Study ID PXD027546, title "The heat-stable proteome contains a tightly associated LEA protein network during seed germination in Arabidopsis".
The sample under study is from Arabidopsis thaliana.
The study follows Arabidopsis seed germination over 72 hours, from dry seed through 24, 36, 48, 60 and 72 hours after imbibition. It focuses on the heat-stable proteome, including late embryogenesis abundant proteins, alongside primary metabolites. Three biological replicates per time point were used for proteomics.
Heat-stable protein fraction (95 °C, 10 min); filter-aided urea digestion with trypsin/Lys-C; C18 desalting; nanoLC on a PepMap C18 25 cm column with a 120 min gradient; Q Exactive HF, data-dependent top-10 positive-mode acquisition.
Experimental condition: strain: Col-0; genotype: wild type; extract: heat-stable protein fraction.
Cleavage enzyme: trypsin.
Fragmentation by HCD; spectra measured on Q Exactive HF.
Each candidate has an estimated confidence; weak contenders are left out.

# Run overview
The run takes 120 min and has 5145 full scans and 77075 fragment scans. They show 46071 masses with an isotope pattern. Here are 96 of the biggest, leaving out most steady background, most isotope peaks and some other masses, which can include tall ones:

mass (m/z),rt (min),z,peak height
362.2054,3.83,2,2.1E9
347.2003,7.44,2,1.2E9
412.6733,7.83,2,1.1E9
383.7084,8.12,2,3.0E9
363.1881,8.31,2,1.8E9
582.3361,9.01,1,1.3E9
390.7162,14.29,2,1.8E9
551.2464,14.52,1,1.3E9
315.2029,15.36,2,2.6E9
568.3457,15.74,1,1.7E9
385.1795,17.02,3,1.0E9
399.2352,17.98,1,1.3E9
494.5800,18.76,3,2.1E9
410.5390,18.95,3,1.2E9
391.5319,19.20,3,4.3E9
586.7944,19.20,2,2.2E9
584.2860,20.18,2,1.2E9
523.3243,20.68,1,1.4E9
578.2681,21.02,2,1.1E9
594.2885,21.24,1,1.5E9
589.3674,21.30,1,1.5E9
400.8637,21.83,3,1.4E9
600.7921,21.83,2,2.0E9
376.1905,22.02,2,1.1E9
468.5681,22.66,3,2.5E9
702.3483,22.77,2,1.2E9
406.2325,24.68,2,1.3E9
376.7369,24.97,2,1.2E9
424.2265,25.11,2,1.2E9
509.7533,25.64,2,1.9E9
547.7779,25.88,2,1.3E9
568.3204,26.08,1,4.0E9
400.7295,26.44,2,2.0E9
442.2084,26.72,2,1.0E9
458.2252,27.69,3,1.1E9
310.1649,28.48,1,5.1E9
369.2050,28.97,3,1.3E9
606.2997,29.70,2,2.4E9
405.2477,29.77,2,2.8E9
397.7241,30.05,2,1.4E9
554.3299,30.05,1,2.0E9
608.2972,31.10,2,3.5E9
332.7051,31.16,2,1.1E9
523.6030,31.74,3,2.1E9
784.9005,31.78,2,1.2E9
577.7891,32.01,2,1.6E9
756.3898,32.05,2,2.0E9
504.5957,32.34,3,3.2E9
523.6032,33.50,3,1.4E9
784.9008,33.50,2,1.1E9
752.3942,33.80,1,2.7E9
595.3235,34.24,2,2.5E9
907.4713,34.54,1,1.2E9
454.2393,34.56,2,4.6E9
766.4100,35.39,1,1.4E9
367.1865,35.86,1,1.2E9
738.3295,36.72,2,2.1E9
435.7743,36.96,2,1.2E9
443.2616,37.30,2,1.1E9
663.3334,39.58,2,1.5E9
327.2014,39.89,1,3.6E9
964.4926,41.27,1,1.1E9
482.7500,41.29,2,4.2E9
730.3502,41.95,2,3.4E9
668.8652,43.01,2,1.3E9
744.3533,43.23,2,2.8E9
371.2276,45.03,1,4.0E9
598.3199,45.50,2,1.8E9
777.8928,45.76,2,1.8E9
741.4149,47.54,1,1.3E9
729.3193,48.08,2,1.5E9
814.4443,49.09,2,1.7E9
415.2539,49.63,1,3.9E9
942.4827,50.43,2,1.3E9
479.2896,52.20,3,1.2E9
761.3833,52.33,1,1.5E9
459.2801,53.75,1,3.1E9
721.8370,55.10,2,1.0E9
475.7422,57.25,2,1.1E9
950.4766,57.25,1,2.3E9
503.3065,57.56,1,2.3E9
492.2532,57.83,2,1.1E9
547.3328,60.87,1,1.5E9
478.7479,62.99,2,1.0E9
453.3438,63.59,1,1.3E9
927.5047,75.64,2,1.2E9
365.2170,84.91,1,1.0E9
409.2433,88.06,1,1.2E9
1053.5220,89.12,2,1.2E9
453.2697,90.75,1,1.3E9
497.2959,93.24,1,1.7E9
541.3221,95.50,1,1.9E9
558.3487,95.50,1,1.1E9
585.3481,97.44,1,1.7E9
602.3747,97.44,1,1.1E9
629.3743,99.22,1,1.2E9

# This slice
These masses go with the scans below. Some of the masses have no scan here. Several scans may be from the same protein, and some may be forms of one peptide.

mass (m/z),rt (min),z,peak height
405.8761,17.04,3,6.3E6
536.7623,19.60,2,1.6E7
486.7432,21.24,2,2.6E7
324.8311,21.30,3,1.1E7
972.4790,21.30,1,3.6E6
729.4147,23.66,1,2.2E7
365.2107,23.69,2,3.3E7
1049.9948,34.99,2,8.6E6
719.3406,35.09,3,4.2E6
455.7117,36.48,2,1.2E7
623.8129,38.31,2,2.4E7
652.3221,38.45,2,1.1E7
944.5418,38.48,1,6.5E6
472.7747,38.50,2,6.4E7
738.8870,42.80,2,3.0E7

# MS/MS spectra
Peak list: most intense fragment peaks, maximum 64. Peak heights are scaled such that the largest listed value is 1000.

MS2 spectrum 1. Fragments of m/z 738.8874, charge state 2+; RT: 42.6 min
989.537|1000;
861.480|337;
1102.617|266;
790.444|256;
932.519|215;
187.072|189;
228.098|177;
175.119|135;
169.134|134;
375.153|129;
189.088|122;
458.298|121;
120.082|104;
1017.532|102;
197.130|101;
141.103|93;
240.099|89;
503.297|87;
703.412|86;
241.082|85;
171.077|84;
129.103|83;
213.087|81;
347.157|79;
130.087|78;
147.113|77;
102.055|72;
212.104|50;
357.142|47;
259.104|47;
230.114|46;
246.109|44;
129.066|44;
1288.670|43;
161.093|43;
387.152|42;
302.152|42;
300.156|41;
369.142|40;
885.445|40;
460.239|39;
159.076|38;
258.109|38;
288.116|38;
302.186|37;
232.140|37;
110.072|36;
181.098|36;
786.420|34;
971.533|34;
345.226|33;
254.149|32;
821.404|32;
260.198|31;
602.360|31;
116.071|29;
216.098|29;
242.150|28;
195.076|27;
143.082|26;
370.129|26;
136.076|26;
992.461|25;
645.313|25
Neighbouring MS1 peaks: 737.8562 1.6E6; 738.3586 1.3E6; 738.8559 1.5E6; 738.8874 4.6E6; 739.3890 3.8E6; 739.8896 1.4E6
Assigned peaks: 175.119 (y1 +R); 232.140 (y2 +G); 345.226 (y3 +L); 503.297 (y5 +SA); 602.360 (y6 +V); 703.412 (y7 +T); 790.444 (y8 +S); 861.480 (y9 +A); 932.519 (y10 +A); 989.537 (y11 +G); 1102.617 (y12 +I); 1288.670 (y14 +GE); 189.088 (b2 +ST); 246.109 (b3 +G); 375.153 (b4 +E); 971.533 (y11-H2O); 171.077 (b2-H2O); 228.098 (b3-H2O); 357.142 (b4-H2O); 161.093 (a2); 347.157 (a4); 129.066 (internal GA); 143.082 (internal AA); 159.076 (internal TG); 187.072 (internal GE); 212.104 (internal AAS-H2O); 230.114 (internal AAS); 242.150 (internal IGA); 300.156 (internal GEI); 102.055 (Imm-E)
Assignment: STGEIGAASTVSALGR
Match confidence: 0.50
Alternatives: STGEIGAASTVSAIGR (0.50)
The sequence fits with Ile and with Leu.

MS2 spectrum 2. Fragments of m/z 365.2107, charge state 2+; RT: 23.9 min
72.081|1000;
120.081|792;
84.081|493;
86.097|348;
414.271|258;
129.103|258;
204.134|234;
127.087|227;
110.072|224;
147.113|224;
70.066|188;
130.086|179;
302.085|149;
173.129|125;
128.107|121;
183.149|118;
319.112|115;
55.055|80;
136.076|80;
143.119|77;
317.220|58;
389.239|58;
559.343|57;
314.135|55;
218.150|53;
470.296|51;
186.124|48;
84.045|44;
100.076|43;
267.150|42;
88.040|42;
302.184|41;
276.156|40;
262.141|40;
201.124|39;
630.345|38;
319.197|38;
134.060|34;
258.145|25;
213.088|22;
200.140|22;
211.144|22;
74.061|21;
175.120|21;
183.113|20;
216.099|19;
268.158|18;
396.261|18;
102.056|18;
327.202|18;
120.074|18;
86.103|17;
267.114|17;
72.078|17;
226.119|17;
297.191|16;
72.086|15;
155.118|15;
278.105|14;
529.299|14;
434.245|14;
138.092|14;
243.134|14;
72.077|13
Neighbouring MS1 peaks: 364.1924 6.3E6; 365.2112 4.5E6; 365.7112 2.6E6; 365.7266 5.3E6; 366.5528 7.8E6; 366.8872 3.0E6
Assigned peaks: 147.113 (y1 +K); 204.134 (y2 +G); 317.220 (y3 +I); 414.271 (y4 +P); 529.299 (y5 +D); 630.345 (y6 +T); 201.124 (b2 +VT); 129.103 (y1-H2O); 130.086 (y1-NH3); 186.124 (y2-H2O); 396.261 (y4-H2O); 183.113 (b2-H2O); 173.129 (a2); 183.149 (internal PI-CO); 211.144 (internal PI); 213.088 (internal DP); 314.135 (internal TDP); 70.066 (Imm-P); 72.081 (Imm-V); 74.061 (Imm-T); 84.081 (Imm-K-NH3); 86.097 (Imm-L/I); 88.040 (Imm-D)
Assignment: VTDPIGK
Match confidence: 0.99

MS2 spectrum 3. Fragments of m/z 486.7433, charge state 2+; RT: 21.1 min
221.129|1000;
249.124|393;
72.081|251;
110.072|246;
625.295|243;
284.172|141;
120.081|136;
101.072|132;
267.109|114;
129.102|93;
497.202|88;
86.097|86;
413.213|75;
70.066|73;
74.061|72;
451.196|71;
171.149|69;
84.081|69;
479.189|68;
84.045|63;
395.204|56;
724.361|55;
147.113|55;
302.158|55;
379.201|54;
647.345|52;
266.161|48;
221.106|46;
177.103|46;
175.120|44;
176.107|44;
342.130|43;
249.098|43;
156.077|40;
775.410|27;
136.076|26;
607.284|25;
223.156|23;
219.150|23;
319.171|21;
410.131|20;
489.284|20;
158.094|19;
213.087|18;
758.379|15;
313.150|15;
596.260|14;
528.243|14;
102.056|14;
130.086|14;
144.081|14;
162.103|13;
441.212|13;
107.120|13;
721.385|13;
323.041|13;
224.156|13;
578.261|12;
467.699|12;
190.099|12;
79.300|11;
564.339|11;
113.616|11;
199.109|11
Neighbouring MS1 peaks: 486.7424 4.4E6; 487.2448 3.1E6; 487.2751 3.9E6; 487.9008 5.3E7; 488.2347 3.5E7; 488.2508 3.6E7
Assigned peaks: 147.113 (y1 +K); 284.172 (y2 +H); 413.213 (y3 +E); 528.243 (y4 +D); 625.295 (y5 +P); 313.150 (y5++); 724.361 (y6 +V); 249.124 (b2 +TF); 129.102 (y1-H2O); 130.086 (y1-NH3); 266.161 (y2-H2O); 395.204 (y3-H2O); 607.284 (y5-H2O); 74.061 (a1); 221.129 (a2); 213.087 (internal PD); 249.098 (internal EH-H2O); 267.109 (internal EH); 342.130 (internal PDE); 479.189 (internal PDEH); 70.066 (Imm-P); 72.081 (Imm-V); 84.045 (Imm-E-H2O); 84.081 (Imm-K-NH3); 102.056 (Imm-E); 110.072 (Imm-H); 120.081 (Imm-F)
Assignment: TFVPDEHK
Match confidence: 0.99

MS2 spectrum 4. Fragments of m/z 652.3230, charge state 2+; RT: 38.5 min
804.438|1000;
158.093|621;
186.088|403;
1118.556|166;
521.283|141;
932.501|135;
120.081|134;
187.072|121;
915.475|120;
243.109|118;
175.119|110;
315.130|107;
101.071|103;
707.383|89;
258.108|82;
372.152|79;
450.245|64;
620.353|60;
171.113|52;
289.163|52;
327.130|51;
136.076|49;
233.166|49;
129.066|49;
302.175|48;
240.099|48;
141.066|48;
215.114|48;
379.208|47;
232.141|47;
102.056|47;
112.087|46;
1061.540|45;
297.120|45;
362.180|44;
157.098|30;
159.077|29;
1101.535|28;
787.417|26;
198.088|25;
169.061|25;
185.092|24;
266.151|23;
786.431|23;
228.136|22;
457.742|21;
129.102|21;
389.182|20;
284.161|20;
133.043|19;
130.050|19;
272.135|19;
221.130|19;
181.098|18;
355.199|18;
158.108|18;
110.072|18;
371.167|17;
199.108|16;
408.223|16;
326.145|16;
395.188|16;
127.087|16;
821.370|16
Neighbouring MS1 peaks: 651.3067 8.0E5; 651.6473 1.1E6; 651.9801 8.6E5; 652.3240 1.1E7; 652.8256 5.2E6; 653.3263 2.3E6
Assigned peaks: 175.119 (y1 +R); 232.141 (y2 +G); 379.208 (y3 +F); 450.245 (y4 +A); 521.283 (y5 +A); 620.353 (y6 +V); 707.383 (y7 +S); 804.438 (y8 +P); 932.501 (y9 +Q); 1061.540 (y10 +E); 1118.556 (y11 +G); 186.088 (b2 +[+57.0215]-GA); 243.109 (b3 +G); 372.152 (b4 +E); 362.180 (y3-NH3); 786.431 (y8-H2O); 787.417 (y8-NH3); 915.475 (y9-NH3); 457.742 (y9-H2O++); 1101.535 (y11-NH3); 158.093 (a2); 215.114 (a3); 129.066 (internal AG); 157.098 (internal PS-CO); 159.077 (internal GE-CO); 169.061 (internal GE-H2O); 171.113 (internal VA); 185.092 (internal PS); 187.072 (internal GE); 240.099 (internal EQ-H2O); 258.108 (internal EQ); 266.151 (internal PSV-H2O); 284.161 (internal PSV); 297.120 (internal GEQ-H2O); 315.130 (internal GEQ); 355.199 (internal PSVA); 101.071 (Imm-Q); 102.056 (Imm-E); 112.087 (Imm-R-NH3); 120.081 (Imm-F)
Assignment: [+57.0215]-GAGEQPSVAAFGR
Match confidence: 0.70

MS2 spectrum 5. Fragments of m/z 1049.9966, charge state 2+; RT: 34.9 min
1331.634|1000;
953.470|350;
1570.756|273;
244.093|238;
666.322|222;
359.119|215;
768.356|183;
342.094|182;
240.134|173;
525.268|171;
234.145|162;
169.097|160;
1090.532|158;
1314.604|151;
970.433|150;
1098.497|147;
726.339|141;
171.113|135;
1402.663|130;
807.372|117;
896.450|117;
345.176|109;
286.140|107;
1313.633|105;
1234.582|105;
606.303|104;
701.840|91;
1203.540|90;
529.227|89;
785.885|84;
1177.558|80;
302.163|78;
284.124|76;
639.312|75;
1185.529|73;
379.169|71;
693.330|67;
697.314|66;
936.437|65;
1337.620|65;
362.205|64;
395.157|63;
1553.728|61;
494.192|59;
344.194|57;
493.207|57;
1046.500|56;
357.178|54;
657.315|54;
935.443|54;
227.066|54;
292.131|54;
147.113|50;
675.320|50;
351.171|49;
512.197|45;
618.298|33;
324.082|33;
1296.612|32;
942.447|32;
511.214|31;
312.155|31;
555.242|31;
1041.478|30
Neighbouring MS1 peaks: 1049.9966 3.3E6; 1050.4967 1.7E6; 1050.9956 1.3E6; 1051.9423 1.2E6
Assigned peaks: 147.113 (y1 +K); 234.145 (y2 +S); 362.205 (y3 +Q); 525.268 (y4 +Y); 639.312 (y5 +N); 726.339 (y6 +S); 896.450 (y8 +GL); 953.470 (y9 +G); 1090.532 (y10 +H); 1177.558 (y11 +S); 1234.582 (y12 +G); 1331.634 (y13 +P); 666.322 (y13++); 1402.663 (y14 +A); 701.840 (y14++); 1570.756 (y16 +PA); 785.885 (y16++); 171.113 (b2 +GL); 286.140 (b3 +D); 529.227 (b5 +QD); 697.314 (b7 +PA); 768.356 (b8 +A); 1203.540 (b13); 344.194 (y3-H2O); 345.176 (y3-NH3); 936.437 (y9-NH3); 1313.633 (y13-H2O); 1314.604 (y13-NH3); 657.315 (y13-H2O++); 693.330 (y14-NH3++); 1553.728 (y16-NH3); 511.214 (b5-H2O); 512.197 (b5-NH3); 1185.529 (b13-H2O); 1041.478 (prec-NH3++); 169.097 (internal PA); 240.134 (internal PAA); 244.093 (internal DQ); 284.124 (internal DPA); 292.131 (internal YQ); 357.178 (internal LDQ); 359.119 (internal DQD); 493.207 (internal SNYQ)
Assignment: GLDQDPAAPGSHGGLSNYQSK
Match confidence: 0.99

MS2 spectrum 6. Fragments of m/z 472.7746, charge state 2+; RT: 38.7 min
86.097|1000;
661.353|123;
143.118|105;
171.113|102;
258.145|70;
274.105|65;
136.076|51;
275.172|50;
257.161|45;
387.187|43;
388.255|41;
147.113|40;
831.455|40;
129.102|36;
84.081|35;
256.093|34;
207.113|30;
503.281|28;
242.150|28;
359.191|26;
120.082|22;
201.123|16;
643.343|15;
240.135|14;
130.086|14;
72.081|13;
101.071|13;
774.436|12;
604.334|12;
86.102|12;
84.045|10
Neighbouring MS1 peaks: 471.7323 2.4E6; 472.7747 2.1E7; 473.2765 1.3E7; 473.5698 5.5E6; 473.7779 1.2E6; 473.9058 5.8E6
Assigned peaks: 147.113 (y1 +K); 275.172 (y2 +Q); 388.255 (y3 +L); 503.281 (y4 +D); 604.334 (y5 +T); 661.353 (y6 +G); 774.436 (y7 +L); 831.455 (y8 +G); 171.113 (b2 +LG); 129.102 (y1-H2O); 130.086 (y1-NH3); 257.161 (y2-H2O); 258.145 (y2-NH3); 643.343 (y6-H2O); 143.118 (a2); 242.150 (internal LQ); 256.093 (internal GTD-H2O); 274.105 (internal GTD); 387.187 (internal LGTD); 84.045 (Imm-Q-NH3); 84.081 (Imm-K-NH3); 86.097 (Imm-L/I); 101.071 (Imm-Q)
Assignment: LGLGTDLQK
Match confidence: 0.99

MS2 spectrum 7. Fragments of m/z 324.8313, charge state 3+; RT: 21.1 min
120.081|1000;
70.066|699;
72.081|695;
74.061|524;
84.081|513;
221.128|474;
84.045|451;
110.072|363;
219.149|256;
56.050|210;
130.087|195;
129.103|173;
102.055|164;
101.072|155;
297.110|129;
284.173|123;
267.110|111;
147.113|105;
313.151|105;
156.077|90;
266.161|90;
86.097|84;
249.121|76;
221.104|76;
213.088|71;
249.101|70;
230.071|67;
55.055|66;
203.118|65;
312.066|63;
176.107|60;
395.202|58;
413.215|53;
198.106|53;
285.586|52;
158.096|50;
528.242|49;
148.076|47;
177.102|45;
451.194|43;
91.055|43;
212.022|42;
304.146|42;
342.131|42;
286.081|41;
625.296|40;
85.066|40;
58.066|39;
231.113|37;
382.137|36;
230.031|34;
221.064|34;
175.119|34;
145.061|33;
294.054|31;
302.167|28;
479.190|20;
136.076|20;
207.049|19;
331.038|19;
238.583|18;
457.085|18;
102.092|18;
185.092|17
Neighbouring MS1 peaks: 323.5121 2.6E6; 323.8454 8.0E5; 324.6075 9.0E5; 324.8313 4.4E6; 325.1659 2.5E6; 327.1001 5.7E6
The same neutral mass as scan 3, in a different charge state and at about the same time. Shared peaks include that scan's b2, y1, y2, y3, y4, y5 and y5++.
Assigned peaks: 147.113 (y1 +K); 74.061 (y1++); 284.173 (y2 +H); 413.215 (y3 +E); 528.242 (y4 +D); 625.296 (y5 +P); 313.151 (y5++); 249.121 (b2 +TF); 129.103 (y1-H2O); 130.087 (y1-NH3); 266.161 (y2-H2O); 395.202 (y3-H2O); 198.106 (y3-H2O++); 304.146 (y5-H2O++); 231.113 (b2-H2O); 221.128 (a2); 185.092 (internal PD-CO); 213.088 (internal PD); 267.110 (internal EH); 342.131 (internal PDE); 382.137 (internal DEH); 479.190 (internal PDEH); 70.066 (Imm-P); 72.081 (Imm-V); 84.045 (Imm-E-H2O); 84.081 (Imm-K-NH3); 102.055 (Imm-E); 110.072 (Imm-H); 120.081 (Imm-F)
Assignment: TFVPDEHK
Match confidence: 0.99

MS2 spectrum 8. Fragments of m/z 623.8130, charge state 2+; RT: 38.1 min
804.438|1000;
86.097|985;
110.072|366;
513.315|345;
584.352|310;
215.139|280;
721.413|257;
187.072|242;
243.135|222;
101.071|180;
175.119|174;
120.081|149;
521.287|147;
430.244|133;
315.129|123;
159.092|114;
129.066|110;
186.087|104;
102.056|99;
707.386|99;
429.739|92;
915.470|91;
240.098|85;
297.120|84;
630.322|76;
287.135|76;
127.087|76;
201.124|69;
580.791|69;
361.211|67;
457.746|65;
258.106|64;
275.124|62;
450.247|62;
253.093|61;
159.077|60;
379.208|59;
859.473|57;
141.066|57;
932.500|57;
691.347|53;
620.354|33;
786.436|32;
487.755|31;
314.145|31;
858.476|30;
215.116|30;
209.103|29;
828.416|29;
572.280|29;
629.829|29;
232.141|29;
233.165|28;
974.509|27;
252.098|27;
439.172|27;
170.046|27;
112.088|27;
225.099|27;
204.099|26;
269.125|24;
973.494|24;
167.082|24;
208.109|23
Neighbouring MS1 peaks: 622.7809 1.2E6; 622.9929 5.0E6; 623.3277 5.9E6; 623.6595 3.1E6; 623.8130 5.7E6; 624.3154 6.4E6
Assigned peaks: 175.119 (y1 +R); 232.141 (y2 +G); 379.208 (y3 +F); 450.247 (y4 +A); 521.287 (y5 +A); 620.354 (y6 +V); 707.386 (y7 +S); 804.438 (y8 +P); 932.500 (y9 +Q); 129.066 (b2 +GA); 186.087 (b3 +G); 315.129 (b4 +E); 215.116 (y2-NH3); 786.436 (y8-H2O); 915.470 (y9-NH3); 457.746 (y9-H2O++); 297.120 (b4-H2O); 101.071 (a2); 287.135 (a4); 102.056 (Imm-E); 112.088 (Imm-R-NH3); 120.081 (Imm-F)
Assignment: GAGEQPSVAAFGR
Match confidence: 0.99

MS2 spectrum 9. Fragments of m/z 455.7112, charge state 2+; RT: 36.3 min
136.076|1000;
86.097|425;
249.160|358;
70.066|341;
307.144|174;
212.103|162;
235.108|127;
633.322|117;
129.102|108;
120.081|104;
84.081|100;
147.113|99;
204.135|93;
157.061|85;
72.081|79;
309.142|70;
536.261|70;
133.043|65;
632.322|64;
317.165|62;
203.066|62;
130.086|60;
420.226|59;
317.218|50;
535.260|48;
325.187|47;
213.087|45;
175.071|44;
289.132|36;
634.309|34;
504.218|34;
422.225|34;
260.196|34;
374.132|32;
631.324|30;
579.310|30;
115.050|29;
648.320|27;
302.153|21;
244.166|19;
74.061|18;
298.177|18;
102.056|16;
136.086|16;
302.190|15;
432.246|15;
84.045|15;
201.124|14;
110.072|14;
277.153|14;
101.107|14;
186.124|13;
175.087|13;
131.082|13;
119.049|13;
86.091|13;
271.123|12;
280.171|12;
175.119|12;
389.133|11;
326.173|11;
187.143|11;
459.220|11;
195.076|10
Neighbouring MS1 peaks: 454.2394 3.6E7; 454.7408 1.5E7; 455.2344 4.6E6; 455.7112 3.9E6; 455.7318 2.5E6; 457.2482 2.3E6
Assigned peaks: 147.113 (y1 +K); 204.135 (y2 +G); 317.218 (y3 +L); 432.246 (y4 +D); 579.310 (y5 +F); 203.066 (b2 +SD); 129.102 (y1-H2O); 130.086 (y1-NH3); 186.124 (y2-H2O); 175.071 (a2); 84.045 (Imm-E-H2O); 84.081 (Imm-K-NH3); 86.097 (Imm-L/I); 101.107 (Imm-K); 102.056 (Imm-E); 120.081 (Imm-F)
Assignment: SDEFDLGK
Match confidence: 0.99

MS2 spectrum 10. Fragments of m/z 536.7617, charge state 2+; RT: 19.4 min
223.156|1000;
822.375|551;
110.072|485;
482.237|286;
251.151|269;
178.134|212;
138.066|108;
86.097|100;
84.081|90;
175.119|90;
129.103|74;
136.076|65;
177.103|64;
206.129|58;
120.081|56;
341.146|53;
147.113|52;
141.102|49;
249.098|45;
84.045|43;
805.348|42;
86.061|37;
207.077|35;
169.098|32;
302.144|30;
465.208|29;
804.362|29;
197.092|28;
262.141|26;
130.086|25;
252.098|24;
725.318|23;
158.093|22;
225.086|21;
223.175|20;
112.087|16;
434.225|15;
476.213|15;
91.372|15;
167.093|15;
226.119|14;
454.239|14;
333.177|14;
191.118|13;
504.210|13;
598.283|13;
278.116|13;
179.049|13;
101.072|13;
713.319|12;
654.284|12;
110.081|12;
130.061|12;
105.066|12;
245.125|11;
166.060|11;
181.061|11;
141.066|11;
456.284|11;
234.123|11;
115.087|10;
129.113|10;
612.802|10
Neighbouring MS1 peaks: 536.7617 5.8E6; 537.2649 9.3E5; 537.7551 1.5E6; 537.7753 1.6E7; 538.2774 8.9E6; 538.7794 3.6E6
Assigned peaks: 175.119 (y1 +R); 482.237 (y4 +YGS); 654.284 (y6 +GD); 725.318 (y7 +A); 822.375 (y8 +P); 251.151 (b2 +HI); 158.093 (y1-NH3); 245.125 (y2-NH3); 302.144 (y3-NH3); 465.208 (y4-NH3); 804.362 (y8-H2O); 805.348 (y8-NH3); 223.156 (a2); 141.102 (internal PA-CO); 169.098 (internal PA); 226.119 (internal PAG); 341.146 (internal PAGD); 504.210 (internal PAGDY); 86.097 (Imm-L/I); 110.072 (Imm-H); 112.087 (Imm-R-NH3); 129.113 (Imm-R); 136.076 (Imm-Y)
Assignment: HIPAGDYGSR
Match confidence: 0.99

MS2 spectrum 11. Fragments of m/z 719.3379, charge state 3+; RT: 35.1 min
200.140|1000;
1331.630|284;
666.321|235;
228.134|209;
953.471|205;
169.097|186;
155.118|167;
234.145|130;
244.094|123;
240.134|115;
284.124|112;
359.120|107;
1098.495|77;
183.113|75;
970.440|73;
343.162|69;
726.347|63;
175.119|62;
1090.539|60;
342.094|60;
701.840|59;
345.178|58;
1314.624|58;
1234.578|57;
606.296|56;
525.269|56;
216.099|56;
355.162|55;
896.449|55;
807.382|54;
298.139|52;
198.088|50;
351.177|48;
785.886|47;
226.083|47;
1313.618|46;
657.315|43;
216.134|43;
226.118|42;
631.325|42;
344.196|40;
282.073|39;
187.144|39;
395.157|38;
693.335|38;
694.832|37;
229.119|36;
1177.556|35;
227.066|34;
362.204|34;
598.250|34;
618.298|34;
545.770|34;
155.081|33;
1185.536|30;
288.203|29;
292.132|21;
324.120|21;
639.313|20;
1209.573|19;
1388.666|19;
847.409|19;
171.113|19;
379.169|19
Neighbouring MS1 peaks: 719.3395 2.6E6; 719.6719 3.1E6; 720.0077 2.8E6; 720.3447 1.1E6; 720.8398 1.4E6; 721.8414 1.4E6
Compared with scan 5, this peptide measures about 57.01 Da heavier. The peaks in common include scan 5's y9, y10, y11, y12, y13, y13++, y14++ and y16++. Shifted by that mass: scan 5's b3 to 343.162.
Assigned peaks: 234.145 (y2 +SK); 362.204 (y3 +Q); 525.269 (y4 +Y); 639.313 (y5 +N); 726.347 (y6 +S); 896.449 (y8 +GL); 953.471 (y9 +G); 1090.539 (y10 +H); 545.770 (y10++); 1177.556 (y11 +S); 1234.578 (y12 +G); 1331.630 (y13 +P); 666.321 (y13++); 701.840 (y14++ +A); 785.886 (y16++ +PA); 228.134 (b2 +[+57.0215]-GL); 343.162 (b3 +D); 216.134 (y2-H2O); 344.196 (y3-H2O); 345.178 (y3-NH3); 355.162 (y6-NH3++); 1313.618 (y13-H2O); 657.315 (y13-H2O++); 1185.536 (b12-H2O); 200.140 (a2); 155.081 (internal PG); 169.097 (internal PA); 171.113 (internal GL); 198.088 (internal QS-H2O); 216.099 (internal QS); 226.118 (internal APG); 229.119 (internal LD); 240.134 (internal PAA); 244.094 (internal DQ); 284.124 (internal DPA); 292.132 (internal YQ); 359.120 (internal DQD); 1314.624 (y13-H2O M+1)
Assignment: [+57.0215]-GLDQDPAAPGSHGGLSNYQSK
Match confidence: 0.70

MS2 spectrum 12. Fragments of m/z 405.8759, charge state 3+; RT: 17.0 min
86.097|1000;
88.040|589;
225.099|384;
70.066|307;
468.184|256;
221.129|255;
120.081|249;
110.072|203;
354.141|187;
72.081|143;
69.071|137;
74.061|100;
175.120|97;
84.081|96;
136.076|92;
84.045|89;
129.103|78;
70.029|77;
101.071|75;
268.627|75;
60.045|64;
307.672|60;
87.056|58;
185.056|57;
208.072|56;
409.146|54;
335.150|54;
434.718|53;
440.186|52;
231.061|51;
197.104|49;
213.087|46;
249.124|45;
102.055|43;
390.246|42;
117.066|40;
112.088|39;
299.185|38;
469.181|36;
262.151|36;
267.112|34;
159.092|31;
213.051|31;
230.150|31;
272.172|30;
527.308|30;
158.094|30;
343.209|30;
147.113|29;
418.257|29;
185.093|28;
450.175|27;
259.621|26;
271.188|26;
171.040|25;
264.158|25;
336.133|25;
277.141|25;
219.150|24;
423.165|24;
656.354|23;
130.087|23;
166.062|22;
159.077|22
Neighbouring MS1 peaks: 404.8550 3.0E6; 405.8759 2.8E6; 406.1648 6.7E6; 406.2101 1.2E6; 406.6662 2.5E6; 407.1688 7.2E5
Compared with scan 7, the neutral mass is about 243.13 Da heavier. Shared peaks include scan 7's b2. Moved by the same mass, divided by the ion's charge: that scan's y1 to 390.246 (y3 here), y2 to 527.308 (y4 here), y3 to 656.354 (y5 here), y5++ to 434.718 (y7++ here).
Assigned peaks: 175.120 (y1 +R); 262.151 (y2 +S); 390.246 (y3 +K); 527.308 (y4 +H); 264.158 (y4++); 656.354 (y5 +E); 434.718 (y7++ +PD); 249.124 (b2 +TF); 158.094 (y1-NH3); 74.061 (a1); 221.129 (a2); 60.045 (Imm-S); 70.066 (Imm-P); 72.081 (Imm-V); 84.045 (Imm-E-H2O); 84.081 (Imm-K-NH3); 88.040 (Imm-D); 102.055 (Imm-E); 110.072 (Imm-H); 112.088 (Imm-R-NH3); 120.081 (Imm-F)
Assignment: TFVPDEHKSR
Match confidence: 0.99

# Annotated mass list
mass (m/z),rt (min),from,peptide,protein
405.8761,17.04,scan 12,TFVPDEHKSR,M7J2.50
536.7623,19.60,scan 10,HIPAGDYGSR,M7J2.50
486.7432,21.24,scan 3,TFVPDEHK,M7J2.50
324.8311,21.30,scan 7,TFVPDEHK,M7J2.50
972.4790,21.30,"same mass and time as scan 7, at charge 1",TFVPDEHK,M7J2.50
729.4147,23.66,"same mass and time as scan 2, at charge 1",VTDPIGK,M7J2.50
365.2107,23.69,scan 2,VTDPIGK,M7J2.50
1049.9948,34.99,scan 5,GLDQDPAAPGSHGGLSNYQSK,M7J2.50
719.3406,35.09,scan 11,[+57.0215]-GLDQDPAAPGSHGGLSNYQSK (uncertain),"M7J2.50, if the peptide is right"
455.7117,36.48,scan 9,SDEFDLGK,M7J2.50
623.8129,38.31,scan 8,GAGEQPSVAAFGR,M7J2.50
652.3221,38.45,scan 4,[+57.0215]-GAGEQPSVAAFGR (uncertain),"M7J2.50, if the peptide is right"
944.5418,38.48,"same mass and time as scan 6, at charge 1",LGLGTDLQK,M7J2.50
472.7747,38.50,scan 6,LGLGTDLQK,M7J2.50
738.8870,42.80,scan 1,STGEIGAASTVSALGR (I or L uncertain),M7J2.50

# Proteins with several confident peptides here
- Scans 1, 2, 3, 5, 6, 7, 8, 9, 10 and 12: 9 peptides of Uncharacterized protein M7J2.50 (M7J2.50, O65604). These scans cover residues 177-186, 198-250, 282-294, 328-337 and 346-353 of its 627 residues. Scans 4 and 11 may belong here too.